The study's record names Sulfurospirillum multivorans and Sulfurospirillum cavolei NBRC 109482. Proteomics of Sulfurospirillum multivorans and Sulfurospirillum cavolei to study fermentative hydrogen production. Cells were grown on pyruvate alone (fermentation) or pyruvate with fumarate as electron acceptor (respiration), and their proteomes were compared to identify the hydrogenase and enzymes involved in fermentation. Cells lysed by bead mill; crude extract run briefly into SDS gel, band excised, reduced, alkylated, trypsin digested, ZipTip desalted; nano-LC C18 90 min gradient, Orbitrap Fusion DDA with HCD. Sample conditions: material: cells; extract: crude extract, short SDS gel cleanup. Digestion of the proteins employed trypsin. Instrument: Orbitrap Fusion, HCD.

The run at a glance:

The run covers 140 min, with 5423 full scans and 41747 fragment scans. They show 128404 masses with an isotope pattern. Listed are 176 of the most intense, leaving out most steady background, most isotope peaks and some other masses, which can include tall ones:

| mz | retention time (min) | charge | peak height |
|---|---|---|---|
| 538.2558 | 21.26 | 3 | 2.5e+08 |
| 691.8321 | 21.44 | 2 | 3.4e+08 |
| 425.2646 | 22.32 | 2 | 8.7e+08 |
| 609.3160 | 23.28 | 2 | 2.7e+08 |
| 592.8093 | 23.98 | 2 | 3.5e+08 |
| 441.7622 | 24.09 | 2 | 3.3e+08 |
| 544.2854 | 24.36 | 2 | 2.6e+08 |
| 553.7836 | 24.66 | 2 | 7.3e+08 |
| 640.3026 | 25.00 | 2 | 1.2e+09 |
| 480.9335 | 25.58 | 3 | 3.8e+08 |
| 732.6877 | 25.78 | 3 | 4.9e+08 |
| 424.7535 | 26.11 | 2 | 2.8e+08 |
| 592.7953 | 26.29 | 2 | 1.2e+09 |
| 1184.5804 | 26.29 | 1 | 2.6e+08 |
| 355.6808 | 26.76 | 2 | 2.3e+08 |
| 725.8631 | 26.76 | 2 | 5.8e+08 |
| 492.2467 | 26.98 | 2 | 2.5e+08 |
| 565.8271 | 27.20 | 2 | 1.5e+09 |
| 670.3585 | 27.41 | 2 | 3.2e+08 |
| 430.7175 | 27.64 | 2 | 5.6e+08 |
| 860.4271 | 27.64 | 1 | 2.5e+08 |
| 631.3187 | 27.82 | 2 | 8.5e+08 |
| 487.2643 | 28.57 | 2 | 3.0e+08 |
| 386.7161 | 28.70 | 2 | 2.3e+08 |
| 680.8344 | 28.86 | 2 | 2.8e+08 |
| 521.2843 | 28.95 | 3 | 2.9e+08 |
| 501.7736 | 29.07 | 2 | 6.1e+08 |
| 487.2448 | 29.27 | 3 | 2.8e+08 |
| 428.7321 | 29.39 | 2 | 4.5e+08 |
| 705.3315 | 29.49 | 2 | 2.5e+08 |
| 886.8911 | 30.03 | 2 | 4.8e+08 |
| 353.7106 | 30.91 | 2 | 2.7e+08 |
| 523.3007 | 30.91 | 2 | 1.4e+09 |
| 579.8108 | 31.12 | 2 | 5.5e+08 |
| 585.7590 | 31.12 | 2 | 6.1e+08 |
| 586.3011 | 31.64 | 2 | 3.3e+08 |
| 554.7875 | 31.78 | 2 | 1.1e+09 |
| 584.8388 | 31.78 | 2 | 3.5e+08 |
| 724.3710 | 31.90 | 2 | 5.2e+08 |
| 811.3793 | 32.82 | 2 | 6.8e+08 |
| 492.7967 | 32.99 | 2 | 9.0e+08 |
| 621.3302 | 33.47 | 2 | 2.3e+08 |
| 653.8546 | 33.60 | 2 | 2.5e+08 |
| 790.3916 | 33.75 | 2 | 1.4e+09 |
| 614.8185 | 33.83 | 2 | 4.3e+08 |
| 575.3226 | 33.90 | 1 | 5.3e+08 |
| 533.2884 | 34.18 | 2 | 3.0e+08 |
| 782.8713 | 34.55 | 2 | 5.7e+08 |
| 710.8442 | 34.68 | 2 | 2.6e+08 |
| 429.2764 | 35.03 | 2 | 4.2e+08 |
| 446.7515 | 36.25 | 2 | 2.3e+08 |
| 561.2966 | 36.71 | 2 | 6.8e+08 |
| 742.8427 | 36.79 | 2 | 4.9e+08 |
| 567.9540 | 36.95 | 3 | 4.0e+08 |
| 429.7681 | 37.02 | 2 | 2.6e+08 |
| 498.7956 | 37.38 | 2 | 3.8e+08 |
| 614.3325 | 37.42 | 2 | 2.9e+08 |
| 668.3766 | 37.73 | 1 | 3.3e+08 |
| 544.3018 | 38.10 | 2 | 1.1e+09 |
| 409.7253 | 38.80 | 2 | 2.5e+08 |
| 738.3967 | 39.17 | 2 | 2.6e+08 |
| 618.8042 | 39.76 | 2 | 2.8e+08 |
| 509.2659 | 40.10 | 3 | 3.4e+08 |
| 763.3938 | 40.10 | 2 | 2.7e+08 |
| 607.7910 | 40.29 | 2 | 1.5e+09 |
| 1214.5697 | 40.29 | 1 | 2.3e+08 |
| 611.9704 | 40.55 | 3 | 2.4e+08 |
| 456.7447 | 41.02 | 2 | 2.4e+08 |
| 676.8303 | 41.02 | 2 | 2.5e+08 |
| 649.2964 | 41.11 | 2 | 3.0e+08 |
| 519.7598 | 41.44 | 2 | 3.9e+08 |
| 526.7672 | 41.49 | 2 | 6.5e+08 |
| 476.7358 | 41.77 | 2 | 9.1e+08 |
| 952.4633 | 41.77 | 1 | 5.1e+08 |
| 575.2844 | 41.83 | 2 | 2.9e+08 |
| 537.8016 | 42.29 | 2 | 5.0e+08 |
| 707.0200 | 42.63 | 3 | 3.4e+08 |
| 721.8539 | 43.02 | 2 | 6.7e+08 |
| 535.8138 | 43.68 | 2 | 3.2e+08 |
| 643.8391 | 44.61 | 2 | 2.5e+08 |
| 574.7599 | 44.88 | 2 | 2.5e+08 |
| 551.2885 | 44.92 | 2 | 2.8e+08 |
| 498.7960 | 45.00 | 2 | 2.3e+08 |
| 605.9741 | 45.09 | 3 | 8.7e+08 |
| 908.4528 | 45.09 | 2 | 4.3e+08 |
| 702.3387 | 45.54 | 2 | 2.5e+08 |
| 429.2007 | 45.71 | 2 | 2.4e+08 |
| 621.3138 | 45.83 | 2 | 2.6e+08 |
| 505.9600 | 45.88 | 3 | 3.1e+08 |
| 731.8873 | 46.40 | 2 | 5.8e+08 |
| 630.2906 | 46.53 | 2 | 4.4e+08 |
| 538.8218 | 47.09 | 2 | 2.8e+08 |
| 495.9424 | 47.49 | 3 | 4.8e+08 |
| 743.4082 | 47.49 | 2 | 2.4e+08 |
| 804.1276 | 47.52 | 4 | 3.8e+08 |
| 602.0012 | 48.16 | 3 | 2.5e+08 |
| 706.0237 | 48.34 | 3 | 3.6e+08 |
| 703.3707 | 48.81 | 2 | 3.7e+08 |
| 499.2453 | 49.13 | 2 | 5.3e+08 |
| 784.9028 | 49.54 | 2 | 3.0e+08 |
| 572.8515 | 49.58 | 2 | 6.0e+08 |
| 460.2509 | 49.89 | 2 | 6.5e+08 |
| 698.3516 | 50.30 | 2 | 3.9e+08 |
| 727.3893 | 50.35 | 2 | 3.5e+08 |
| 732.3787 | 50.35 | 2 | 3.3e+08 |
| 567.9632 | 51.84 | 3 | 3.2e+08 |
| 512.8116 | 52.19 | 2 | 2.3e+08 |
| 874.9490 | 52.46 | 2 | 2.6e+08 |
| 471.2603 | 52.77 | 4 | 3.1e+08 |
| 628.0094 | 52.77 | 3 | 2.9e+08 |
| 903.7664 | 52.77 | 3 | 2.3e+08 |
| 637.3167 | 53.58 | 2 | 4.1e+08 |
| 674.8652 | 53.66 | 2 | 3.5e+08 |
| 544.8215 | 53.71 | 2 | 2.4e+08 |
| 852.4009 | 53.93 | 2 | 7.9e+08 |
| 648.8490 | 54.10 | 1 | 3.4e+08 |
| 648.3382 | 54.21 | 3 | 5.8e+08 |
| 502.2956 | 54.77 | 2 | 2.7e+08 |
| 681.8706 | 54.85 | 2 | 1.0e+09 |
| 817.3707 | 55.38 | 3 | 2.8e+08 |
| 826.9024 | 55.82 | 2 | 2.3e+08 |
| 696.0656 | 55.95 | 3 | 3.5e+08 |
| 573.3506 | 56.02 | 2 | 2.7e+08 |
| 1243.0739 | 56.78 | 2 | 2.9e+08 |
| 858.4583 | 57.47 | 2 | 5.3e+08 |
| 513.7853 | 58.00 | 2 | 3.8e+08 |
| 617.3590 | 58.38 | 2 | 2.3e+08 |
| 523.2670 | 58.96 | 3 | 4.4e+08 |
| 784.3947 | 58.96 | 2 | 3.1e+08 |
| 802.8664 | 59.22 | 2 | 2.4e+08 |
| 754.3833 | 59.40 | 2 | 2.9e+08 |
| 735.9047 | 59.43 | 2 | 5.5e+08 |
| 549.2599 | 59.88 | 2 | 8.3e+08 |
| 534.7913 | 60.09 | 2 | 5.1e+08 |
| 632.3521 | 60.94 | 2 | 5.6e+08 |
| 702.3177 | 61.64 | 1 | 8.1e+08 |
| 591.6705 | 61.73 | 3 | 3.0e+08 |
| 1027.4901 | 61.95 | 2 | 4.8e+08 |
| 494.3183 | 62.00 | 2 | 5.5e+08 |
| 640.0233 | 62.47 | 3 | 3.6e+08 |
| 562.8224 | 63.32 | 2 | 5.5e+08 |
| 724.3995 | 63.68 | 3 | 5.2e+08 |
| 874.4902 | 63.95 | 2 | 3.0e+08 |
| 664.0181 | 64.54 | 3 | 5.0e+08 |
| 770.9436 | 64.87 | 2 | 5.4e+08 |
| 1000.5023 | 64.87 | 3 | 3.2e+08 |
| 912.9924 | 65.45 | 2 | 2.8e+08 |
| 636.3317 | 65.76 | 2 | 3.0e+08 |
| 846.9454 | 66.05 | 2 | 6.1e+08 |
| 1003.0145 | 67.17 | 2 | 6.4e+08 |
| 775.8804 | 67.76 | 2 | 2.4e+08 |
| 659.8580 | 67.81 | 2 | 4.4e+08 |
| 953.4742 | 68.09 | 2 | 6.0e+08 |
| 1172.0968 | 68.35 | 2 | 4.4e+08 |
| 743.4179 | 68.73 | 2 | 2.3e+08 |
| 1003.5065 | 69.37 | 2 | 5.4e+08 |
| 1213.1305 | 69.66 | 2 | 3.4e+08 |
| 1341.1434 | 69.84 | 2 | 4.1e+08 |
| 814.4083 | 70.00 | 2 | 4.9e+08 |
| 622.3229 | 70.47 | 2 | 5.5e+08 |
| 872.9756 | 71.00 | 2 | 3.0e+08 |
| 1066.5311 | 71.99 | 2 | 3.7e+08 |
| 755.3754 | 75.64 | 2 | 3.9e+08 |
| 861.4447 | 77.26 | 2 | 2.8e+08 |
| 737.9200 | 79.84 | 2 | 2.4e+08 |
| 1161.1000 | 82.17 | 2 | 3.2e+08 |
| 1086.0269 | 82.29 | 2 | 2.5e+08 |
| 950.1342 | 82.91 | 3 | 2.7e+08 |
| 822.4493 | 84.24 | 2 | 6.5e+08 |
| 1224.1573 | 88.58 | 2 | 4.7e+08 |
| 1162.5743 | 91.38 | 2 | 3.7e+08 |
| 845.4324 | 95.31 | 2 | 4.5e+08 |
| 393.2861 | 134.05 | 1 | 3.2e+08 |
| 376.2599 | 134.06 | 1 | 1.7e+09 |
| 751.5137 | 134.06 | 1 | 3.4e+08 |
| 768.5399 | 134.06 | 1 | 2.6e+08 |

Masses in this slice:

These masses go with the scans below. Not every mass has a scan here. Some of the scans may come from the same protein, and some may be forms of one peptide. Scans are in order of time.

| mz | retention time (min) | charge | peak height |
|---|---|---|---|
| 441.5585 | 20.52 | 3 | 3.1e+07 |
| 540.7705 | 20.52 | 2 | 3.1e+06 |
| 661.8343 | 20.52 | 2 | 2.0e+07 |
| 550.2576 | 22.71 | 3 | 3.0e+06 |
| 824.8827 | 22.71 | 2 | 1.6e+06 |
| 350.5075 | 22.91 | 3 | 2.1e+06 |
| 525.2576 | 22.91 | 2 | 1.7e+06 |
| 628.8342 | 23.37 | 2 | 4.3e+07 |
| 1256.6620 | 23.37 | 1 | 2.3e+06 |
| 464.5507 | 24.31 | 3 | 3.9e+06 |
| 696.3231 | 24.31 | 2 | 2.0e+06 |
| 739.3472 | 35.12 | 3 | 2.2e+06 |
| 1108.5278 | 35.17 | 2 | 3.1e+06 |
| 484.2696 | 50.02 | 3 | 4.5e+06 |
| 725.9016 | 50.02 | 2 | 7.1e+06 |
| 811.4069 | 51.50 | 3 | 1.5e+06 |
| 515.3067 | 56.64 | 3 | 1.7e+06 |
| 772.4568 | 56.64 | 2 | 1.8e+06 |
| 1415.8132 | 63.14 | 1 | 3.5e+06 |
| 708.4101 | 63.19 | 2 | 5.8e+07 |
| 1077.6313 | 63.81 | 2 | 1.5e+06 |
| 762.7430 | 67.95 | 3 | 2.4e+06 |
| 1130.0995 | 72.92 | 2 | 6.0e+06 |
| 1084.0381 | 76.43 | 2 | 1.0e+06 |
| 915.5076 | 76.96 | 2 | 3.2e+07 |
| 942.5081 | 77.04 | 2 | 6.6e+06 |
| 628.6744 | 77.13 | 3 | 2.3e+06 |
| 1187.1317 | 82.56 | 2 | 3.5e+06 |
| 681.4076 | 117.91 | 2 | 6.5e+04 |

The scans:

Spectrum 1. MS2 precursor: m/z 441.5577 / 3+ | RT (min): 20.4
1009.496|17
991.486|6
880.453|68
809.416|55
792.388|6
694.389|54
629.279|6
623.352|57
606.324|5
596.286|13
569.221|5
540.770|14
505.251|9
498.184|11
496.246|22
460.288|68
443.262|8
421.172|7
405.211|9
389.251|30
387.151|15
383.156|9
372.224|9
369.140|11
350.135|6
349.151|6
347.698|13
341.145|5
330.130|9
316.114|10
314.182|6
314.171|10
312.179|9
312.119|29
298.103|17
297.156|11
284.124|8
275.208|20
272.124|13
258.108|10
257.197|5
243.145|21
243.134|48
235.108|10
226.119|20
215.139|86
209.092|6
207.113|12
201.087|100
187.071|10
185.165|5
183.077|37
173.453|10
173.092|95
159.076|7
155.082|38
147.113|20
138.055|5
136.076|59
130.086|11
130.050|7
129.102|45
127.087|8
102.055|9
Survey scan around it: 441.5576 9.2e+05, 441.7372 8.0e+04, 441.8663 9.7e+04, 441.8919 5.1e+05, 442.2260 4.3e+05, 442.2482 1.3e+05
Sequence: IEAEADAYANKK (prob. 99%)
From: Membrane protease subunit, stomatin/prohibitin-like protein (SMUL_0240, A0AA86AKG7)
Matched peaks: 147.11 (y1), 275.21 (y2), 389.25 (y3), 460.29 (y4), 623.35 (y5), 312.18 (y5^2+), 694.39 (y6), 347.70 (y6^2+), 809.42 (y7), 405.21 (y7^2+), 880.45 (y8), 1009.50 (y9), 505.25 (y9^2+), 540.77 (y10^2+), 243.13 (b2), 314.17 (b3), 629.28 (b6), 129.10 (y1-H2O), 130.09 (y1-NH3), 257.20 (y2-H2O), 372.22 (y3-NH3), 443.26 (y4-NH3), 606.32 (y5-NH3), 792.39 (y7-NH3), 991.49 (y9-H2O), 596.29 (y11-H2O^2+), 215.14 (a2), 159.08 (internal-AD-CO), 173.09 (internal-EA-CO), 183.08 (internal-EA-H2O), 187.07 (internal-AD), 201.09 (internal-EA), 207.11 (internal-AY-CO), 235.11 (internal-AY), 243.15 (internal-NK), 258.11 (internal-ADA), 272.12 (internal-AEA), 298.10 (internal-EAD-H2O), 312.12 (internal-EAE-H2O), 314.18 (internal-ANK), 316.11 (internal-EAD), 330.13 (internal-EAE), 349.15 (internal-YAN), 350.14 (internal-DAY), 387.15 (internal-AEAD), 421.17 (internal-ADAY), 102.06 (imm. E), 136.08 (imm. Y)

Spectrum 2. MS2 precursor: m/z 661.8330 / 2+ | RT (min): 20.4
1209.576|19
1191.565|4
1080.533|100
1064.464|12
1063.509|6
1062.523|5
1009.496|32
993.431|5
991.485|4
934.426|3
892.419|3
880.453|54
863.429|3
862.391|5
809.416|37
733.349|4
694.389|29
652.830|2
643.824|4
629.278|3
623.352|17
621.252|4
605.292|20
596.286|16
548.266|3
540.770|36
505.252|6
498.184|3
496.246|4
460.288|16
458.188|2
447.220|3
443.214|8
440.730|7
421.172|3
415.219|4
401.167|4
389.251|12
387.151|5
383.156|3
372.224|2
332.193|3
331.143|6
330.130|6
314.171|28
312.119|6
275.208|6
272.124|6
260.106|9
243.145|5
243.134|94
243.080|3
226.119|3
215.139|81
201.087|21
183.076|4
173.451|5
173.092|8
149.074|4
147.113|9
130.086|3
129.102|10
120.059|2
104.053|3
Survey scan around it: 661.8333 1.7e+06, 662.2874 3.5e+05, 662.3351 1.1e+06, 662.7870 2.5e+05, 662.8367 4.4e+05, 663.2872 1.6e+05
Same neutral mass as scan 1, in a different charge state and at about the same time. Shared peaks include scan 1's y4, y5, y6, y7, y8, y9, y9^2+ and y10^2+.
Sequence: IEAEADAYANKK (prob. 99%)
From: Membrane protease subunit, stomatin/prohibitin-like protein (SMUL_0240, A0AA86AKG7)
Matched peaks: 147.11 (y1), 275.21 (y2), 389.25 (y3), 460.29 (y4), 623.35 (y5), 694.39 (y6), 809.42 (y7), 880.45 (y8), 440.73 (y8^2+), 1009.50 (y9), 505.25 (y9^2+), 1080.53 (y10), 540.77 (y10^2+), 1209.58 (y11), 605.29 (y11^2+), 243.13 (b2), 314.17 (b3), 443.21 (b4), 629.28 (b6), 129.10 (y1-H2O), 130.09 (y1-NH3), 372.22 (y3-NH3), 863.43 (y8-NH3), 991.49 (y9-H2O), 1062.52 (y10-H2O), 1063.51 (y10-NH3), 1191.57 (y11-H2O), 596.29 (y11-H2O^2+), 215.14 (a2), 415.22 (a4), 652.83 (prec-H2O^2+), 173.09 (internal-EA-CO), 183.08 (internal-EA-H2O), 201.09 (internal-EA), 243.15 (internal-NK), 272.12 (internal-AEA), 312.12 (internal-EAE-H2O), 330.13 (internal-EAE), 387.15 (internal-AEAD), 401.17 (internal-EAEA), 421.17 (internal-ADAY)

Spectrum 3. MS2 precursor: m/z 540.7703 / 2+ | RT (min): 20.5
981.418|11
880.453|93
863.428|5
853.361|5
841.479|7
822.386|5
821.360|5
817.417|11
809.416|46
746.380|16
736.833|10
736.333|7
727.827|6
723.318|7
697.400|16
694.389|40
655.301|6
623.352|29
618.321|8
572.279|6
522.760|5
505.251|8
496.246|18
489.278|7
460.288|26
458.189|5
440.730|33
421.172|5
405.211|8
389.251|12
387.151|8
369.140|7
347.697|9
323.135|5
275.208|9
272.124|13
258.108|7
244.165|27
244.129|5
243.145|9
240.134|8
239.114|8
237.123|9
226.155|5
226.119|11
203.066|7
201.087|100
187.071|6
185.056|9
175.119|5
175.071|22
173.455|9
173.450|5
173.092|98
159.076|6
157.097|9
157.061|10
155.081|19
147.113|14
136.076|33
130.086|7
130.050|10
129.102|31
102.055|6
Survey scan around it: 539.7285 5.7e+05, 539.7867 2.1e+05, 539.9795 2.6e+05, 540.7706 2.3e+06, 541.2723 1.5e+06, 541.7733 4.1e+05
Against scan 1, the neutral mass is about 242.13 Da lighter. The two peak together, so the shorter may have broken off the longer in the ion source. The peaks in common include that scan's y4, y5, y6, y6^2+, y7, y7^2+, y8 and y9^2+. Shifted by that mass: that scan's b6 to 387.15 (b4 here).
Sequence: AEADAYANKK (prob. 99%)
From: Membrane protease subunit, stomatin/prohibitin-like protein (SMUL_0240, A0AA86AKG7)
Matched peaks: 147.11 (y1), 275.21 (y2), 389.25 (y3), 460.29 (y4), 623.35 (y5), 694.39 (y6), 347.70 (y6^2+), 809.42 (y7), 405.21 (y7^2+), 880.45 (y8), 440.73 (y8^2+), 505.25 (y9^2+), 201.09 (b2), 272.12 (b3), 387.15 (b4), 458.19 (b5), 129.10 (y1-H2O), 130.09 (y1-NH3), 863.43 (y8-NH3), 496.25 (y9-H2O^2+), 369.14 (b4-H2O), 173.09 (a2), 244.13 (a3), 159.08 (internal-AD-CO), 187.07 (internal-AD), 243.15 (internal-NK), 258.11 (internal-ADA), 421.17 (internal-ADAY), 102.06 (imm. E), 136.08 (imm. Y)

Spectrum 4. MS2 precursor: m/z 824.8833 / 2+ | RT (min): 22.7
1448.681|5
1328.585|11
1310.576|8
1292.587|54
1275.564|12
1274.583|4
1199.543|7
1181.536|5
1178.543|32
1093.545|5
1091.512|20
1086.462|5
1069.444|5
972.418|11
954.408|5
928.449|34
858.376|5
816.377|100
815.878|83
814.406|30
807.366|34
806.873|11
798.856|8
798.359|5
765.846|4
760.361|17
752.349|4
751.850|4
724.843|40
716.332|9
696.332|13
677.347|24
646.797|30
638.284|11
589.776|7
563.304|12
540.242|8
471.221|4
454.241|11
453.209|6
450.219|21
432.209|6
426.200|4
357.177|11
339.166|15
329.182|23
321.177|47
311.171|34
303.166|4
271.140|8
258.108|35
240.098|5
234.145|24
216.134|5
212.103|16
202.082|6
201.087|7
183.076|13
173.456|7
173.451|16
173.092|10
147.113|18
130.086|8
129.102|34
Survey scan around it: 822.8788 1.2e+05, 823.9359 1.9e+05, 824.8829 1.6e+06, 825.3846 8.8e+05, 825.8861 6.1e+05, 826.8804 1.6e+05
Sequence: EAGVNSYNHNLESSK (prob. 99%)
From: Biotin synthase (bioB, A0AA86ARA7)
Matched peaks: 147.11 (y1), 234.15 (y2), 321.18 (y3), 450.22 (y4), 563.30 (y5), 677.35 (y6), 814.41 (y7), 928.45 (y8), 1091.51 (y9), 1178.54 (y10), 589.78 (y10^2+), 1292.59 (y11), 646.80 (y11^2+), 696.33 (y12^2+), 1448.68 (y13), 724.84 (y13^2+), 760.36 (y14^2+), 201.09 (b2), 258.11 (b3), 357.18 (b4), 471.22 (b5), 972.42 (b9), 1086.46 (b10), 1199.54 (b11), 1328.59 (b12), 129.10 (y1-H2O), 130.09 (y1-NH3), 216.13 (y2-H2O), 303.17 (y3-H2O), 432.21 (y4-H2O), 1274.58 (y11-H2O), 1275.56 (y11-NH3), 638.28 (y11-NH3^2+), 716.33 (y13-NH3^2+), 751.85 (y14-NH3^2+), 183.08 (b2-H2O), 240.10 (b3-H2O), 339.17 (b4-H2O), 453.21 (b5-H2O), 540.24 (b6-H2O), 954.41 (b9-H2O), 1181.54 (b11-H2O), 1310.58 (b12-H2O), 173.09 (a2), 329.18 (a4), 815.88 (prec-H2O^2+), 202.08 (internal-NS), 271.14 (internal-GVN), 752.35 (y14-NH3^2+ isotope), 816.38 (prec-H2O^2+ isotope)

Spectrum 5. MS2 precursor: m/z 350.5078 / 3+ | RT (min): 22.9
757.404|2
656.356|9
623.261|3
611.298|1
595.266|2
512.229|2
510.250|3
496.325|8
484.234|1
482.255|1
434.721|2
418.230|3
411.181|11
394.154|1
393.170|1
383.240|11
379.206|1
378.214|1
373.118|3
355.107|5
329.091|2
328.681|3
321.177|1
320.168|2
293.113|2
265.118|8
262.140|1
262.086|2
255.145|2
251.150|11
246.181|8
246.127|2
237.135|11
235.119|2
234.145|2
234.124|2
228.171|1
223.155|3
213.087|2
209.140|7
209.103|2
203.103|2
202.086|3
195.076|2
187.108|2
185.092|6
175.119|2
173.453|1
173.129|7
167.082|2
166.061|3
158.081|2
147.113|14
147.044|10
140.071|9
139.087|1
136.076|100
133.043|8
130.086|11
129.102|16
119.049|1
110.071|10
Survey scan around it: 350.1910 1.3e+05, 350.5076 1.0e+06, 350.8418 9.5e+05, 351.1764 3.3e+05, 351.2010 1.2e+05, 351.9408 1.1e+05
Sequence: YETC(cam)LHVK (prob. 99%)
From: Biotin synthase (bioB, A0AA86ARA7)
Matched peaks: 147.11 (y1), 246.18 (y2), 383.24 (y3), 496.33 (y4), 656.36 (y5), 328.68 (y5^2+), 757.40 (y6), 379.21 (y6^2+), 293.11 (b2), 129.10 (y1-H2O), 130.09 (y1-NH3), 228.17 (y2-H2O), 320.17 (y5-NH3^2+), 434.72 (y7-H2O^2+), 265.12 (a2), 209.14 (internal-HV-CO), 223.16 (internal-LH-CO), 237.14 (internal-HV), 251.15 (internal-LH), 262.09 (internal-TC(cam)), 411.18 (internal-C(cam)LH), 510.25 (internal-C(cam)LHV), 512.23 (internal-TC(cam)LH), 110.07 (imm. H), 133.04 (imm. C(cam)), 136.08 (imm. Y)

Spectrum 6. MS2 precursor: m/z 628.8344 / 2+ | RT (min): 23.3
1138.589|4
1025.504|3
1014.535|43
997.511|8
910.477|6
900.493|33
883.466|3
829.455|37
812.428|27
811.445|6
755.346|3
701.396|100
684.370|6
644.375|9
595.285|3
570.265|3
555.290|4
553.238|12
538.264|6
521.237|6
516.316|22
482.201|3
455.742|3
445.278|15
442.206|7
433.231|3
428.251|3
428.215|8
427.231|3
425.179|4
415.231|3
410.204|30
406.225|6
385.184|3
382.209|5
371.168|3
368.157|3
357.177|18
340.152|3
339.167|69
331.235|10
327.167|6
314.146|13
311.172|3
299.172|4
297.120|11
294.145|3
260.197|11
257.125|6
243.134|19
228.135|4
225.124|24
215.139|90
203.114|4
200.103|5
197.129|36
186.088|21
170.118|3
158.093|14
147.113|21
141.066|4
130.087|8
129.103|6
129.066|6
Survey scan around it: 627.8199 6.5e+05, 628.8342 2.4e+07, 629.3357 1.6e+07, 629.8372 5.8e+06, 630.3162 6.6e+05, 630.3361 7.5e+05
Sequence: EINAQGQANAIK (prob. 99%)
From: Membrane protease subunit, stomatin/prohibitin-like protein (SMUL_0240, A0AA86AKG7)
Matched peaks: 147.11 (y1), 260.20 (y2), 331.24 (y3), 445.28 (y4), 516.32 (y5), 644.38 (y6), 701.40 (y7), 829.46 (y8), 415.23 (y8^2+), 900.49 (y9), 1014.54 (y10), 243.13 (b2), 357.18 (b3), 428.22 (b4), 129.10 (y1-H2O), 130.09 (y1-NH3), 428.25 (y4-NH3), 684.37 (y7-NH3), 812.43 (y8-NH3), 883.47 (y9-NH3), 997.51 (y10-NH3), 225.12 (b2-H2O), 339.17 (b3-H2O), 340.15 (b3-NH3), 410.20 (b4-H2O), 538.26 (b5-H2O), 595.29 (b6-H2O), 215.14 (a2), 158.09 (internal-NA-CO), 186.09 (internal-NA), 200.10 (internal-AQ), 228.14 (internal-IN), 257.13 (internal-AQG), 299.17 (internal-INA), 314.15 (internal-NAQ), 371.17 (internal-NAQG), 385.18 (internal-AQGQ), 427.23 (internal-INAQ)

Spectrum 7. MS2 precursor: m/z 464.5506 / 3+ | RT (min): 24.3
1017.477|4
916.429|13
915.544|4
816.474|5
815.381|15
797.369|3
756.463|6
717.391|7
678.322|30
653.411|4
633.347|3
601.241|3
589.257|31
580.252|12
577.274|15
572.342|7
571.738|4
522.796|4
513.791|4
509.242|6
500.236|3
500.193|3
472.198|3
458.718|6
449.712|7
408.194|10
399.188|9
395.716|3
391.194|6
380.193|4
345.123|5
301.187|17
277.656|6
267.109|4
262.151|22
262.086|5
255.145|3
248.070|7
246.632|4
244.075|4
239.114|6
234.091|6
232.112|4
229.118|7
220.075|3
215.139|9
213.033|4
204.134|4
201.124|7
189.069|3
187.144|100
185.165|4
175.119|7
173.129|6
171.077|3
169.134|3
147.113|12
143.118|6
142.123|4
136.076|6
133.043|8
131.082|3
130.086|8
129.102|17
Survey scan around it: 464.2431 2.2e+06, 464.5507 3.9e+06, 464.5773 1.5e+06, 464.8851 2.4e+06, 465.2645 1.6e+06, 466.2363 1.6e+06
Sequence: TIC(cam)TTHTWESR (prob. 99%)
From: Biotin synthase (bioB, A0AA86ARA7)
Matched peaks: 175.12 (y1), 262.15 (y2), 391.19 (y3), 678.32 (y5), 916.43 (y7), 458.72 (y7^2+), 1017.48 (y8), 509.24 (y8^2+), 589.26 (y9^2+), 215.14 (b2), 408.19 (b7^2+), 449.71 (y7-H2O^2+), 500.24 (y8-H2O^2+), 580.25 (y9-H2O^2+), 797.37 (b7-H2O), 399.19 (b7-H2O^2+), 187.14 (a2), 234.09 (internal-C(cam)T-CO), 239.11 (internal-TH), 244.08 (internal-C(cam)T-H2O), 262.09 (internal-C(cam)T), 500.19 (internal-C(cam)TTH), 133.04 (imm. C(cam))

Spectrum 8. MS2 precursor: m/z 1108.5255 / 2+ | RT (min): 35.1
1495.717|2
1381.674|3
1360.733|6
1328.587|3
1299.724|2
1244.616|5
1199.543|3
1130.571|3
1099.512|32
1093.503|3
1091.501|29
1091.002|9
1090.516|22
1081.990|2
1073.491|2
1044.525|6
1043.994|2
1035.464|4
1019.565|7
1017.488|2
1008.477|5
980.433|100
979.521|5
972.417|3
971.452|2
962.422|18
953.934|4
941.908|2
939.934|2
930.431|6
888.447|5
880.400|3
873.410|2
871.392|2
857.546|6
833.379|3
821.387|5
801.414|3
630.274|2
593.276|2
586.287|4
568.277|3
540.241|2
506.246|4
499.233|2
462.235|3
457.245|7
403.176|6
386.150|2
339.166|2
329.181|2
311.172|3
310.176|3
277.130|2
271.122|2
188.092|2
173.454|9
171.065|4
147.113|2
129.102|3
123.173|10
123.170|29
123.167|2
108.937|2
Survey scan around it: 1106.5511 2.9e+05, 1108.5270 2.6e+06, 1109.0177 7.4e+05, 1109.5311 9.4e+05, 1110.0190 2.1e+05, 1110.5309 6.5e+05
Against scan 4, the neutral mass is about 567.28 Da heavier. Recurring here: that scan's b9, b11, b12 and y1. Shifted by that mass: scan 4's y2 to 801.41 (y6 here), y3 to 888.45 (y7 here), y4 to 1017.49 (y8 here), y5 to 1130.57 (y9 here), y6 to 1244.62 (y10 here).
Sequence: EAGVNSYNHNLESSKEFYK (prob. 90%)
From: Biotin synthase (bioB, A0AA86ARA7)
Matched peaks: 147.11 (y1), 310.18 (y2), 457.25 (y3), 586.29 (y4), 801.41 (y6), 888.45 (y7), 1017.49 (y8), 1130.57 (y9), 1244.62 (y10), 1381.67 (y11), 1495.72 (y12), 873.41 (y14^2+), 930.43 (y15^2+), 1008.48 (y17^2+), 1043.99 (y18^2+), 972.42 (b9), 1199.54 (b11), 1328.59 (b12), 880.40 (b16^2+), 953.93 (b17^2+), 1035.46 (b18^2+), 129.10 (y1-H2O), 568.28 (y4-H2O), 821.39 (y13-NH3^2+), 971.45 (y16-NH3^2+), 339.17 (b4-H2O), 540.24 (b6-H2O), 871.39 (b16-H2O^2+), 1099.51 (prec-H2O^2+)

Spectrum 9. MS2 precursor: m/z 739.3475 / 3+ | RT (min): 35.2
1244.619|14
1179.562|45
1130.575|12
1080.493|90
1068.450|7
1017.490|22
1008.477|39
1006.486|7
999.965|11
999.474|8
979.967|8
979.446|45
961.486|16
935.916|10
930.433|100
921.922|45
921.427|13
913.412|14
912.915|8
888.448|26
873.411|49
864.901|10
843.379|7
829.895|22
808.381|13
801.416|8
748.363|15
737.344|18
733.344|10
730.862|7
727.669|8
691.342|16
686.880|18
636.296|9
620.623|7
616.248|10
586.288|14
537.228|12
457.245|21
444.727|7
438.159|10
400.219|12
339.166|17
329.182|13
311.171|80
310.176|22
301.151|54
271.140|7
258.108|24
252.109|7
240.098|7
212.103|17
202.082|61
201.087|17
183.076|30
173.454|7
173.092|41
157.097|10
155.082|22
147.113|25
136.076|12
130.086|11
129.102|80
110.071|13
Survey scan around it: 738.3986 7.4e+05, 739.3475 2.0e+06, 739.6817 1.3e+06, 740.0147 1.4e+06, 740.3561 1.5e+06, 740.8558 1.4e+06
Same neutral mass as scan 8, at another charge and at about the same time. Shared peaks include scan 8's y6, y7, y8, y9, y10, y14^2+, y15^2+ and y17^2+.
Sequence: EAGVNSYNHNLESSKEFYK (prob. 99%)
From: Biotin synthase (bioB, A0AA86ARA7)
Matched peaks: 147.11 (y1), 310.18 (y2), 457.25 (y3), 586.29 (y4), 801.42 (y6), 888.45 (y7), 444.73 (y7^2+), 1017.49 (y8), 1130.58 (y9), 1244.62 (y10), 691.34 (y11^2+), 748.36 (y12^2+), 829.90 (y13^2+), 873.41 (y14^2+), 930.43 (y15^2+), 979.97 (y16^2+), 1008.48 (y17^2+), 201.09 (b2), 258.11 (b3), 129.10 (y1-H2O), 130.09 (y1-NH3), 999.47 (y8-H2O), 864.90 (y14-NH3^2+), 921.43 (y15-H2O^2+), 921.92 (y15-NH3^2+), 999.97 (y17-NH3^2+), 183.08 (b2-H2O), 240.10 (b3-H2O), 339.17 (b4-H2O), 1068.45 (b10-H2O), 173.09 (a2), 733.34 (prec-H2O^3+), 157.10 (internal-GV), 202.08 (internal-NS), 252.11 (internal-NH), 271.14 (internal-GVN), 301.15 (internal-VNS), 110.07 (imm. H), 136.08 (imm. Y)

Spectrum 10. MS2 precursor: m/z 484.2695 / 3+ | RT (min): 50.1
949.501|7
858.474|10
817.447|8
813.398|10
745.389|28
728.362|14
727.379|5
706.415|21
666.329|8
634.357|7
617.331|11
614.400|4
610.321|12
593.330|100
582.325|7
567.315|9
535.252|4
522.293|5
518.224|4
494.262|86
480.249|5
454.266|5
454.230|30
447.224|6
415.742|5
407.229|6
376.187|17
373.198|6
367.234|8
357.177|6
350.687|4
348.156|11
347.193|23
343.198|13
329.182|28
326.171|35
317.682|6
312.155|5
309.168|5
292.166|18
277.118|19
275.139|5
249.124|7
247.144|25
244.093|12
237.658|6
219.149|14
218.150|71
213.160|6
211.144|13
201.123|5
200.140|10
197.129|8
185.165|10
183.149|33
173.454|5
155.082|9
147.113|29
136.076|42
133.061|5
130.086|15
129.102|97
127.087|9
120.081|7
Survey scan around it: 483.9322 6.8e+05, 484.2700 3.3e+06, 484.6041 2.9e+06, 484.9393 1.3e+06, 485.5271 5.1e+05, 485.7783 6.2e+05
Sequence: YKPIDQIVFEAK (prob. 99%)
From: Biotin synthase (bioB, A0AA86ARA7)
Matched peaks: 147.11 (y1), 218.15 (y2), 347.19 (y3), 494.26 (y4), 593.33 (y5), 706.42 (y6), 949.50 (y8), 292.17 (b2), 617.33 (b5), 309.17 (b5^2+), 745.39 (b6), 373.20 (b6^2+), 858.47 (b7), 129.10 (y1-H2O), 130.09 (y1-NH3), 200.14 (y2-H2O), 201.12 (y2-NH3), 329.18 (y3-H2O), 817.45 (y7-NH3), 275.14 (b2-NH3), 727.38 (b6-H2O), 728.36 (b6-NH3), 183.15 (internal-PI-CO), 185.17 (internal-IV-CO), 211.14 (internal-PI), 213.16 (internal-IV), 219.15 (internal-VF-CO), 244.09 (internal-DQ), 247.14 (internal-VF), 249.12 (internal-FE-CO), 277.12 (internal-FE), 326.17 (internal-PID), 348.16 (internal-FEA), 357.18 (internal-IDQ), 376.19 (internal-VFE), 447.22 (internal-VFEA), 454.23 (internal-PIDQ), 454.27 (internal-KPID), 567.32 (internal-PIDQI), 120.08 (imm. F), 136.08 (imm. Y)

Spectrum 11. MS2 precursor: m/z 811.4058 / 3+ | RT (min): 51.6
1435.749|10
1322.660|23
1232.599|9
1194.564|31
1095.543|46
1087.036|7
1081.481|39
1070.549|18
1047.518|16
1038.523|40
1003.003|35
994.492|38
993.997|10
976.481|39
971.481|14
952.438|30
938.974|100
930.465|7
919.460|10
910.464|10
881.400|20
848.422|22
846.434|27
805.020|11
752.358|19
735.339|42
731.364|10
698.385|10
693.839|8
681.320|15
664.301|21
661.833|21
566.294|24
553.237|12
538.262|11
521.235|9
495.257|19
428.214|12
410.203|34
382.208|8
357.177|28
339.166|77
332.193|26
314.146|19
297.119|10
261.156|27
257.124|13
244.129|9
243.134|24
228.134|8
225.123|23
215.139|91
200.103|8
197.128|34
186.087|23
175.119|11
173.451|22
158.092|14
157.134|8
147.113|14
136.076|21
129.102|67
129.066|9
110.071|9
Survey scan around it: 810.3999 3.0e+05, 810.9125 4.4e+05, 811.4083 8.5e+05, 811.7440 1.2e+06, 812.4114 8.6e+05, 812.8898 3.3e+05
Compared with scan 6, this peptide measures about 1175.54 Da heavier. Shared peaks include that scan's b2, b3, b4 and y1. Shifted by that mass, divided by the ion's charge: scan 6's y2 to 1435.75 (y13 here), y8^2+ to 1003.00 (y19^2+ here).
Sequence: EINAQGQANAIKIEAEADAYANK (prob. 99%)
From: Membrane protease subunit, stomatin/prohibitin-like protein (SMUL_0240, A0AA86AKG7)
Matched peaks: 147.11 (y1), 261.16 (y2), 332.19 (y3), 495.26 (y4), 566.29 (y5), 681.32 (y6), 752.36 (y7), 881.40 (y8), 952.44 (y9), 1081.48 (y10), 1194.56 (y11), 1322.66 (y12), 661.83 (y12^2+), 1435.75 (y13), 846.43 (y16^2+), 910.46 (y17^2+), 938.97 (y18^2+), 1003.00 (y19^2+), 1038.52 (y20^2+), 1095.54 (y21^2+), 243.13 (b2), 357.18 (b3), 428.21 (b4), 129.10 (y1-H2O), 244.13 (y2-NH3), 930.47 (y18-NH3^2+), 994.00 (y19-H2O^2+), 994.49 (y19-NH3^2+), 1087.04 (y21-NH3^2+), 225.12 (b2-H2O), 339.17 (b3-H2O), 410.20 (b4-H2O), 538.26 (b5-H2O), 215.14 (a2), 158.09 (internal-NA-CO), 186.09 (internal-NA), 200.10 (internal-AQ), 228.13 (internal-IN), 257.12 (internal-AQG), 314.15 (internal-NAQ), 136.08 (imm. Y)

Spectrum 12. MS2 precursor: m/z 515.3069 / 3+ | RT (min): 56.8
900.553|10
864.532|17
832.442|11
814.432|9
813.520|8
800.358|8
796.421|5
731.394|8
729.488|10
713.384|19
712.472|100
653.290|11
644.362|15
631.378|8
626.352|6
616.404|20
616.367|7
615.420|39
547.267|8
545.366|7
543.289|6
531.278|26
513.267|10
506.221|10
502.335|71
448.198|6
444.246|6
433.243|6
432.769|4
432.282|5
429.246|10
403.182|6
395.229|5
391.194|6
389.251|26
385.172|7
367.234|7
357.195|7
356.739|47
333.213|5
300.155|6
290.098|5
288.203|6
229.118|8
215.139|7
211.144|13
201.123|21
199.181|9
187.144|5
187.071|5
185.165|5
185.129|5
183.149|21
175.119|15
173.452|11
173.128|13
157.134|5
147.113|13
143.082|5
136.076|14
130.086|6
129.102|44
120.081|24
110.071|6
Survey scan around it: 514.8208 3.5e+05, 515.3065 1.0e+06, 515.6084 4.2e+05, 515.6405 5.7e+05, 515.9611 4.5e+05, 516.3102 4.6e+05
Sequence: KISDSISTPLLTLR (prob. 99%)
From: Membrane protease subunit, stomatin/prohibitin-like protein (SMUL_0240, A0AA86AKG7)
Matched peaks: 175.12 (y1), 288.20 (y2), 389.25 (y3), 502.34 (y4), 615.42 (y5), 712.47 (y6), 356.74 (y6^2+), 813.52 (y7), 900.55 (y8), 444.25 (b4), 531.28 (b5), 644.36 (b6), 731.39 (b7), 832.44 (b8), 513.27 (b5-H2O), 626.35 (b6-H2O), 713.38 (b7-H2O), 357.20 (b7-H2O^2+), 814.43 (b8-H2O), 616.37 (a6), 173.13 (internal-IS-CO), 183.15 (internal-PL-CO), 187.14 (internal-LT-CO), 201.12 (internal-IS), 211.14 (internal-PL), 215.14 (internal-LT), 290.10 (internal-SDS), 403.18 (internal-ISDS)

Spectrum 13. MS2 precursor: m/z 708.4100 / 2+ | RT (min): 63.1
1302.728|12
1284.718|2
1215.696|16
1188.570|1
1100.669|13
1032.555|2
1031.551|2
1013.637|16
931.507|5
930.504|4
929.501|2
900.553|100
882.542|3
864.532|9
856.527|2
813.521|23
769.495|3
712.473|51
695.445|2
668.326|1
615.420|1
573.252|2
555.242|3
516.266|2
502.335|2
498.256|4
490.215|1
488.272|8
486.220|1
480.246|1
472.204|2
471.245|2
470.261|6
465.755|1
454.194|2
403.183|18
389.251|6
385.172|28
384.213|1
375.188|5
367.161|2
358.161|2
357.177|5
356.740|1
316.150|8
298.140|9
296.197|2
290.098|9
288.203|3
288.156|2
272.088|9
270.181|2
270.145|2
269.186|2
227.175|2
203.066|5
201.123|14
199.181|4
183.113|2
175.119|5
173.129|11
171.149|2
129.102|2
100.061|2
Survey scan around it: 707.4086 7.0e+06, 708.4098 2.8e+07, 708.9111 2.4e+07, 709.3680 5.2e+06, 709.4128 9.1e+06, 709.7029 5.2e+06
Compared with scan 12, this peptide measures about 128.09 Da lighter. Shared peaks include that scan's y2, y3, y4, y5, y6, y6^2+, y7 and y8. Moved by the same mass: scan 12's b4 to 316.15 (b3 here), b5 to 403.18 (b4 here), b6 to 516.27 (b5 here).
Sequence: ISDSISTPLLTLR (prob. 99%)
From: Membrane protease subunit, stomatin/prohibitin-like protein (SMUL_0240, A0AA86AKG7)
Matched peaks: 175.12 (y1), 288.20 (y2), 389.25 (y3), 502.34 (y4), 615.42 (y5), 712.47 (y6), 356.74 (y6^2+), 813.52 (y7), 900.55 (y8), 1013.64 (y9), 1100.67 (y10), 1215.70 (y11), 1302.73 (y12), 201.12 (b2), 316.15 (b3), 403.18 (b4), 516.27 (b5), 695.45 (y6-NH3), 882.54 (y8-H2O), 1284.72 (y12-H2O), 183.11 (b2-H2O), 298.14 (b3-H2O), 385.17 (b4-H2O), 498.26 (b5-H2O), 173.13 (a2), 288.16 (a3), 375.19 (a4), 488.27 (a5), 199.18 (internal-LL-CO), 203.07 (internal-SD), 227.18 (internal-LL), 272.09 (internal-SDS-H2O), 290.10 (internal-SDS)

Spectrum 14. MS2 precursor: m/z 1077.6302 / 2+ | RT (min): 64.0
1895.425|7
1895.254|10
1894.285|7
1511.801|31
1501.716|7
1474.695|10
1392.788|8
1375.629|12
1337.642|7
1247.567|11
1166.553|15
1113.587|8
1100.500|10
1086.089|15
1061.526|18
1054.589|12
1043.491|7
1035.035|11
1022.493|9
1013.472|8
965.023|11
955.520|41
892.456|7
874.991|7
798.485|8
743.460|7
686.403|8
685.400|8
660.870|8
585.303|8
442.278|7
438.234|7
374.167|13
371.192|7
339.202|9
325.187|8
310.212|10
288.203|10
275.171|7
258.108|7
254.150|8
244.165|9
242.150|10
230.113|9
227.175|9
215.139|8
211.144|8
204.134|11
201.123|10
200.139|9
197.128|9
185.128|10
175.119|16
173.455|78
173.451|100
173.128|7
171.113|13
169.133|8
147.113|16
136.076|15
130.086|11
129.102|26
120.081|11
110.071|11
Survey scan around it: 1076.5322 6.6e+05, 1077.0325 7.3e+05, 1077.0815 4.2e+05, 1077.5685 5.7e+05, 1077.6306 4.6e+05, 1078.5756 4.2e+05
Sequence: not identified

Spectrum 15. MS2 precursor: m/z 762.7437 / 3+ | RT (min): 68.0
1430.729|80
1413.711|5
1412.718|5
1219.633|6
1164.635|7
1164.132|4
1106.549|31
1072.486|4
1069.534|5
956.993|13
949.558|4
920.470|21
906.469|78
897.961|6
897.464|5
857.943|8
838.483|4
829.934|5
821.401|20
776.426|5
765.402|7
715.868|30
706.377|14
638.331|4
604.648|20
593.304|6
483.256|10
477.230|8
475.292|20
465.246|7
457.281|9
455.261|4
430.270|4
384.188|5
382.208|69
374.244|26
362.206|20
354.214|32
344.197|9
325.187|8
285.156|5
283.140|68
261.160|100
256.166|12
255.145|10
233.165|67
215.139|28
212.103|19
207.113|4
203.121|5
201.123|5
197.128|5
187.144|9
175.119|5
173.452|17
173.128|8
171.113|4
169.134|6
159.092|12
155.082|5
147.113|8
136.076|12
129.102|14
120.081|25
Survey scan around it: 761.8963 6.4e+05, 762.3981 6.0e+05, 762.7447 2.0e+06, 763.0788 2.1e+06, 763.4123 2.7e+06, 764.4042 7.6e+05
Sequence: IFLTPGGAVPNIWVDTKDSQK (prob. 99%)
From: Membrane protease subunit, stomatin/prohibitin-like protein (SMUL_0240, A0AA86AKG7)
Matched peaks: 147.11 (y1), 362.21 (y3), 477.23 (y4), 706.38 (y6), 821.40 (y7), 920.47 (y8), 1106.55 (y9), 1219.63 (y10), 1430.73 (y12), 715.87 (y12^2+), 765.40 (y13^2+), 857.94 (y16^2+), 906.47 (y17^2+), 956.99 (y18^2+), 638.33 (y18^3+), 261.16 (b2), 374.24 (b3), 475.29 (b4), 129.10 (y1-H2O), 344.20 (y3-H2O), 1412.72 (y12-H2O), 1413.71 (y12-NH3), 897.46 (y17-H2O^2+), 897.96 (y17-NH3^2+), 457.28 (b4-H2O), 838.48 (b9-H2O), 233.17 (a2), 155.08 (internal-PG), 169.13 (internal-VP-CO), 171.11 (internal-AV), 187.14 (internal-LT-CO), 197.13 (internal-VP), 212.10 (internal-PN), 215.14 (internal-LT), 283.14 (internal-PGGA), 285.16 (internal-GGAV), 325.19 (internal-PNI), 382.21 (internal-AVPN), 120.08 (imm. F), 159.09 (imm. W)

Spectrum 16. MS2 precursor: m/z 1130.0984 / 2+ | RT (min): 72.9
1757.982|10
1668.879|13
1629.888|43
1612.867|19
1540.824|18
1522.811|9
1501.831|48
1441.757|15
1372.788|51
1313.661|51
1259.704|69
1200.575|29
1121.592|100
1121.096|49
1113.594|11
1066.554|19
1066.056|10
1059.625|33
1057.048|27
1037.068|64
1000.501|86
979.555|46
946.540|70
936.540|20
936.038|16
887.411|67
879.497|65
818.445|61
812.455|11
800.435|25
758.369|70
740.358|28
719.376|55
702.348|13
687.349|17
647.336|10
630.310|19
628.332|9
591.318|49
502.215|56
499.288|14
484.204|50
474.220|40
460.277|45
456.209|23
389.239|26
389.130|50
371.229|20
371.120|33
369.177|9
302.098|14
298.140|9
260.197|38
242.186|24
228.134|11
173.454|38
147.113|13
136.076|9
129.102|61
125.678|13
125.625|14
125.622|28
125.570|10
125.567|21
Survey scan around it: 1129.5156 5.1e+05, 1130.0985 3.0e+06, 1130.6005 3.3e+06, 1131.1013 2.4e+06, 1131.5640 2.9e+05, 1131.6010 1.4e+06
Sequence: no confident match

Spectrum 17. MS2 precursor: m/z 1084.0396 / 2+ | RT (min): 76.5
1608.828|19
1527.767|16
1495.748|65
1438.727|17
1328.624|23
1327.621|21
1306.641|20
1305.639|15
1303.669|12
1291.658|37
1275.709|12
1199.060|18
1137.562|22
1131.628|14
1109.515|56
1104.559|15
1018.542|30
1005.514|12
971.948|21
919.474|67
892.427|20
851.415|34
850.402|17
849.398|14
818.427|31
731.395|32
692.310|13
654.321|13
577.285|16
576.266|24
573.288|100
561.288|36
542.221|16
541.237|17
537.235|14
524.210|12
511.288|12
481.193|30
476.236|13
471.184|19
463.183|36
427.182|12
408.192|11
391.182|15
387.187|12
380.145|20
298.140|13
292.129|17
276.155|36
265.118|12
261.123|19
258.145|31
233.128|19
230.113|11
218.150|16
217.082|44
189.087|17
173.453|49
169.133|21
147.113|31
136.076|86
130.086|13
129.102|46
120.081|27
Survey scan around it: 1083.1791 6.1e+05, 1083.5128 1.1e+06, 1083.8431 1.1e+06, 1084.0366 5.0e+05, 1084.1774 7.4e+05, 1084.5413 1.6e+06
Sequence: SAASNGALGFC(cam)LVTSGLGLDEK (prob. 99%)
From: Biotin synthase (bioB, A0AA86ARA7)
Matched peaks: 147.11 (y1), 276.16 (y2), 391.18 (y3), 561.29 (y5), 731.40 (y7), 818.43 (y8), 919.47 (y9), 1018.54 (y10), 1131.63 (y11), 1291.66 (y12), 1438.73 (y13), 1495.75 (y14), 1608.83 (y15), 230.11 (b3), 129.10 (y1-H2O), 130.09 (y1-NH3), 258.15 (y2-H2O), 471.18 (b6-NH3), 541.24 (b7-H2O), 542.22 (b7-NH3), 654.32 (b8-H2O), 120.08 (imm. F)
Further peaks fit a co-eluting peptide: LVQAEVSHANILSIDTEEAK, 2+, precursor 1084.07. Ions: 218.15 (y2), 476.24 (y4), 577.29 (y5), 692.31 (y6), 892.43 (y8), 1005.51 (y9), 1275.71 (b12), 1303.67 (y12), 1527.77 (y14)

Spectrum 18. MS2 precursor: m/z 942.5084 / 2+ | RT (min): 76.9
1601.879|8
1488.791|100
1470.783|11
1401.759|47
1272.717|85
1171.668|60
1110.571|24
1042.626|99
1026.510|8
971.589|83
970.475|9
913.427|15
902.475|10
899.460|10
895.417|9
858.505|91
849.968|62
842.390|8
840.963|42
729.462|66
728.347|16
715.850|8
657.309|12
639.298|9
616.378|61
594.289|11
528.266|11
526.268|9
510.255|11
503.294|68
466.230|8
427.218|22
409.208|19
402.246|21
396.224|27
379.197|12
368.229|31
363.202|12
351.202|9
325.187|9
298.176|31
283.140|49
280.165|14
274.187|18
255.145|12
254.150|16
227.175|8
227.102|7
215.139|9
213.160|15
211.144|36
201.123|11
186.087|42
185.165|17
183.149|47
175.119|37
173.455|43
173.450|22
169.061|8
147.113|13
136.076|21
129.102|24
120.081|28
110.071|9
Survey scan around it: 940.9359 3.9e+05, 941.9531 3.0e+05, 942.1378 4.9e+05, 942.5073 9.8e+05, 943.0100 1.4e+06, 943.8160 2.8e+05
Sequence: ANPLSETEALEIITQVR (prob. 99%)
From: Biotin synthase (bioB, A0AA86ARA7)
Matched peaks: 175.12 (y1), 274.19 (y2), 402.25 (y3), 503.29 (y4), 616.38 (y5), 729.46 (y6), 858.51 (y7), 971.59 (y8), 1042.63 (y9), 1171.67 (y10), 1272.72 (y11), 1401.76 (y12), 1488.79 (y13), 1601.88 (y14), 849.97 (y15^2+), 186.09 (b2), 283.14 (b3), 396.22 (b4), 842.39 (b8), 913.43 (b9), 1026.51 (b10), 1470.78 (y13-H2O), 840.96 (y15-H2O^2+), 169.06 (b2-NH3), 379.20 (b4-NH3), 466.23 (b5-NH3), 594.29 (b6-H2O), 895.42 (b9-H2O), 255.15 (a3), 368.23 (a4), 183.15 (internal-PL-CO), 201.12 (internal-LS), 211.14 (internal-PL), 215.14 (internal-IT), 227.18 (internal-II), 280.17 (internal-PLS-H2O), 298.18 (internal-PLS), 325.19 (internal-NPL), 427.22 (internal-PLSE), 528.27 (internal-PLSET), 657.31 (internal-PLSETE)

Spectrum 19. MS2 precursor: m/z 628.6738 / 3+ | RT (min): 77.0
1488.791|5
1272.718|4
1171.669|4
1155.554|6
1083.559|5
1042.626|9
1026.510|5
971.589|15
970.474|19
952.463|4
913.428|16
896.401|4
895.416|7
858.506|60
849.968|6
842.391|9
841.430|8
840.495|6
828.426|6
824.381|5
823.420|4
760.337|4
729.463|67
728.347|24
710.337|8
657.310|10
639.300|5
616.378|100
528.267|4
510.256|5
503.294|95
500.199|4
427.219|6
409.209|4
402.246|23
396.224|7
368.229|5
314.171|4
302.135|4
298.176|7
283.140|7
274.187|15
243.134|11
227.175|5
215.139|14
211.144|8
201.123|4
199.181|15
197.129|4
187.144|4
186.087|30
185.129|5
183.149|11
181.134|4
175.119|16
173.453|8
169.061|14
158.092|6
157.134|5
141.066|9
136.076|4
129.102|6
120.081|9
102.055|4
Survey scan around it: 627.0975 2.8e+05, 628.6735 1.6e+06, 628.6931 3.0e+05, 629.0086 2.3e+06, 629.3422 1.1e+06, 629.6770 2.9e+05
The same neutral mass as scan 18, at another charge and at about the same time. Shared peaks include that scan's y6, y7, y8, y9, y10, y11, y13 and y15^2+.
Sequence: ANPLSETEALEIITQVR (prob. 99%)
From: Biotin synthase (bioB, A0AA86ARA7)
Matched peaks: 175.12 (y1), 274.19 (y2), 402.25 (y3), 503.29 (y4), 616.38 (y5), 729.46 (y6), 858.51 (y7), 971.59 (y8), 1042.63 (y9), 1171.67 (y10), 1272.72 (y11), 1488.79 (y13), 849.97 (y15^2+), 186.09 (b2), 283.14 (b3), 396.22 (b4), 842.39 (b8), 913.43 (b9), 1026.51 (b10), 1155.55 (b11), 840.50 (y7-H2O), 169.06 (b2-NH3), 824.38 (b8-H2O), 895.42 (b9-H2O), 896.40 (b9-NH3), 158.09 (a2), 368.23 (a4), 157.13 (internal-AL-CO), 183.15 (internal-PL-CO), 185.13 (internal-AL), 187.14 (internal-IT-CO), 197.13 (internal-IT-H2O), 199.18 (internal-II-CO), 201.12 (internal-LS), 211.14 (internal-PL), 215.14 (internal-IT), 227.18 (internal-II), 243.13 (internal-LE), 298.18 (internal-PLS), 302.14 (internal-TEA), 314.17 (internal-EAL), 427.22 (internal-PLSE), 528.27 (internal-PLSET), 657.31 (internal-PLSETE), 102.06 (imm. E)

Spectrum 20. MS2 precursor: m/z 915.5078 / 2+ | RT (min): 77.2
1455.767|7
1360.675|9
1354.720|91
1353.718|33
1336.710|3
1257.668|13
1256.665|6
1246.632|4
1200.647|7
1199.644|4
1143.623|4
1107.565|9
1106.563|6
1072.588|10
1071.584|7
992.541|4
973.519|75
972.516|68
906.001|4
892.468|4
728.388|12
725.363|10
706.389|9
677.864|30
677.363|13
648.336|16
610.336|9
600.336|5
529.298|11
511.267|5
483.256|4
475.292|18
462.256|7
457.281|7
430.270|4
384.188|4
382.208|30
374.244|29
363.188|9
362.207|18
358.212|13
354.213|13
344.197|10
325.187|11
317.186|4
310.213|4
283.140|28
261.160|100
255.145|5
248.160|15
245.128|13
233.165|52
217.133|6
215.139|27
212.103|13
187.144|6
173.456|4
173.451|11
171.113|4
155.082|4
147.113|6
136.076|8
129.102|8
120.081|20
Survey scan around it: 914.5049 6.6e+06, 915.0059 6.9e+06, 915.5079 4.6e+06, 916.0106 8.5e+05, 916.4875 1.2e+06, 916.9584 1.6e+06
Sequence: IFLTPGGAVPNIWVDTK at M+2 (prob. 99%)
From: Membrane protease subunit, stomatin/prohibitin-like protein (SMUL_0240, A0AA86AKG7)
Matched peaks: 147.11 (y1), 248.16 (y2), 363.19 (y3), 462.26 (y4), 648.34 (y5), 972.52 (y8), 1071.58 (y9), 1199.64 (y11), 1256.67 (y12), 1353.72 (y13), 677.36 (y13^2+), 261.16 (b2), 374.24 (b3), 475.29 (b4), 129.10 (y1-H2O), 457.28 (b4-H2O), 233.17 (a2), 155.08 (internal-PG), 171.11 (internal-AV), 187.14 (internal-LT-CO), 212.10 (internal-PN), 215.14 (internal-LT), 283.14 (internal-PGGA), 325.19 (internal-PNI), 344.20 (internal-FLT-H2O), 362.21 (internal-FLT), 382.21 (internal-AVPN), 511.27 (internal-PNIW), 610.34 (internal-PNIWV), 725.36 (internal-PNIWVD), 120.08 (imm. F), 677.86 (y13^2+ isotope), 973.52 (y8 isotope), 1072.59 (y9 isotope), 1200.65 (y11 isotope), 1257.67 (y12 isotope), 1354.72 (y13 isotope)

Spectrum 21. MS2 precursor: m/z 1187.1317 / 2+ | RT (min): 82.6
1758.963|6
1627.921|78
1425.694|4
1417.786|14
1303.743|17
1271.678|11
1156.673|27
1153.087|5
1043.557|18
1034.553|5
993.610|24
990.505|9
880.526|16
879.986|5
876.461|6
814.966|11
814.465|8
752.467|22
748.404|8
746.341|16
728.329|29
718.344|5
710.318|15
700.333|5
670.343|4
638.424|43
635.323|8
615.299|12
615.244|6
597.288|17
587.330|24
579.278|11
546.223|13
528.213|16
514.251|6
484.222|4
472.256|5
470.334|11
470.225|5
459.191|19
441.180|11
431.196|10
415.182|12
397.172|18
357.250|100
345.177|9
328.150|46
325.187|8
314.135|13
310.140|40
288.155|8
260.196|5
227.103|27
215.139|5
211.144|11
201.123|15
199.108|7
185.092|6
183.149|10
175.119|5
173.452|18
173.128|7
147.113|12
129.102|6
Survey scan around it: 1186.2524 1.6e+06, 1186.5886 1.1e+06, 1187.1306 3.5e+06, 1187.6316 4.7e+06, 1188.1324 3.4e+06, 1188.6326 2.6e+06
Sequence: SLSPETMPLNFYIQNPALPLK (prob. 99%)
From: Biotin synthase (bioB, A0AA86ARA7)
Matched peaks: 147.11 (y1), 260.20 (y2), 357.25 (y3), 470.33 (y4), 638.42 (y6), 752.47 (y7), 880.53 (y8), 993.61 (y9), 1156.67 (y10), 1303.74 (y11), 1417.79 (y12), 1627.92 (y14), 814.47 (y14^2+), 1758.96 (y15), 879.99 (y15^2+), 1043.56 (y18^2+), 201.12 (b2), 288.16 (b3), 514.25 (b5), 615.30 (b6), 746.34 (b7), 129.10 (y1-H2O), 1034.55 (y18-H2O^2+), 597.29 (b6-H2O), 728.33 (b7-H2O), 173.13 (a2), 718.34 (a7), 183.15 (internal-PL-CO), 185.09 (internal-SP), 199.11 (internal-PE-CO), 211.14 (internal-PL), 227.10 (internal-PE), 310.14 (internal-PET-H2O), 314.14 (internal-SPE), 325.19 (internal-PLN), 328.15 (internal-PET), 415.18 (internal-SPET), 459.19 (internal-PETM), 472.26 (internal-PLNF), 635.32 (internal-PLNFY), 748.40 (internal-PLNFYI), 814.97 (y14^2+ isotope)

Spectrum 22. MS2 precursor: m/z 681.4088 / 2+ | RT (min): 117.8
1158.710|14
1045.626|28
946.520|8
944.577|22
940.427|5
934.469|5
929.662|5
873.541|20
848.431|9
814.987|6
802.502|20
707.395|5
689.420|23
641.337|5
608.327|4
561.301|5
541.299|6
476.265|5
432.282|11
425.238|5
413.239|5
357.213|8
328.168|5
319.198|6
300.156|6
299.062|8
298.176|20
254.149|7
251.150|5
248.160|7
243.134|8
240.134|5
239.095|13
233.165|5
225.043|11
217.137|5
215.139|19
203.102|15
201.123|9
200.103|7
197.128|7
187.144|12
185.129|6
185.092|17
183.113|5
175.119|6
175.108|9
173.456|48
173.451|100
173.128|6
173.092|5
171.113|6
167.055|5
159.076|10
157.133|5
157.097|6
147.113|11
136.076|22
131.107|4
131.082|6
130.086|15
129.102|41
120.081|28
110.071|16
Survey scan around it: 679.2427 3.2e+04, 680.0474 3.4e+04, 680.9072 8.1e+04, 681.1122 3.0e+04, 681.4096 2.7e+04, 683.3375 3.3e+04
Sequence: no confident match

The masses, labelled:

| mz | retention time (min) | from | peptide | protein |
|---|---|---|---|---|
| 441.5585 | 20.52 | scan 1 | IEAEADAYANKK | Membrane protease subunit, stomatin/prohibitin-like protein (A0AA86AKG7) |
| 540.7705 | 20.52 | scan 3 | AEADAYANKK | Membrane protease subunit, stomatin/prohibitin-like protein (A0AA86AKG7) |
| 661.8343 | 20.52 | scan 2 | IEAEADAYANKK | Membrane protease subunit, stomatin/prohibitin-like protein (A0AA86AKG7) |
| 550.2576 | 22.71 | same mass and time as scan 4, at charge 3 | EAGVNSYNHNLESSK | bioB |
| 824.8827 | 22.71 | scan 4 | EAGVNSYNHNLESSK | bioB |
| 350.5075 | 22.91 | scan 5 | YETC(cam)LHVK | bioB |
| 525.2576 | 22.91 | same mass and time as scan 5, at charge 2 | YETC(cam)LHVK | bioB |
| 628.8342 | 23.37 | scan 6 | EINAQGQANAIK | Membrane protease subunit, stomatin/prohibitin-like protein (A0AA86AKG7) |
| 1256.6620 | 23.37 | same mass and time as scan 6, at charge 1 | EINAQGQANAIK | Membrane protease subunit, stomatin/prohibitin-like protein (A0AA86AKG7) |
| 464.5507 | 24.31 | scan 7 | TIC(cam)TTHTWESR | bioB |
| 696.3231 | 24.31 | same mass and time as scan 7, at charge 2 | TIC(cam)TTHTWESR | bioB |
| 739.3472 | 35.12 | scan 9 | EAGVNSYNHNLESSKEFYK | bioB |
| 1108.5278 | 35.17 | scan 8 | EAGVNSYNHNLESSKEFYK | bioB |
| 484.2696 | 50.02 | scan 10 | YKPIDQIVFEAK | bioB |
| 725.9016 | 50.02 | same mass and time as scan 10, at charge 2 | YKPIDQIVFEAK | bioB |
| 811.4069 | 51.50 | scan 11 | EINAQGQANAIKIEAEADAYANK | Membrane protease subunit, stomatin/prohibitin-like protein (A0AA86AKG7) |
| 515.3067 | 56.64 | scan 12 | KISDSISTPLLTLR | Membrane protease subunit, stomatin/prohibitin-like protein (A0AA86AKG7) |
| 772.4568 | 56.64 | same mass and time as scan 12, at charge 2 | KISDSISTPLLTLR | Membrane protease subunit, stomatin/prohibitin-like protein (A0AA86AKG7) |
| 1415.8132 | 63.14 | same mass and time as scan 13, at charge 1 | ISDSISTPLLTLR | Membrane protease subunit, stomatin/prohibitin-like protein (A0AA86AKG7) |
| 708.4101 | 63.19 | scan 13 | ISDSISTPLLTLR | Membrane protease subunit, stomatin/prohibitin-like protein (A0AA86AKG7) |
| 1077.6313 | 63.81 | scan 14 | unlabelled | - |
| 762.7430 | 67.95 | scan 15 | IFLTPGGAVPNIWVDTKDSQK | Membrane protease subunit, stomatin/prohibitin-like protein (A0AA86AKG7) |
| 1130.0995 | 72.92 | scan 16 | unlabelled | - |
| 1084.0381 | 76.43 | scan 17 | SAASNGALGFC(cam)LVTSGLGLDEK | bioB |
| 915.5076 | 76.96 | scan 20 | IFLTPGGAVPNIWVDTK at M+2 | Membrane protease subunit, stomatin/prohibitin-like protein (A0AA86AKG7) |
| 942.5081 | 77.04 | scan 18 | ANPLSETEALEIITQVR | bioB |
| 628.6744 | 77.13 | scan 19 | ANPLSETEALEIITQVR | bioB |
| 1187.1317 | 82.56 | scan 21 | SLSPETMPLNFYIQNPALPLK | bioB |
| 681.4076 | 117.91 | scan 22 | unlabelled | - |

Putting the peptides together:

- Scans 1, 2, 3, 6, 11, 12, 13, 15 and 20: 8 peptides of Membrane protease subunit, stomatin/prohibitin-like protein (SMUL_0240, A0AA86AKG7). These scans cover residues 282-318 and 338-358 of its 364 residues.
- Scans 4, 5, 7, 8, 9, 10, 17, 18, 19 and 21: 8 peptides of Biotin synthase (bioB, A0AA86ARA7). These scans cover residues 40-73, 111-148 and 178-215 of its 281 residues.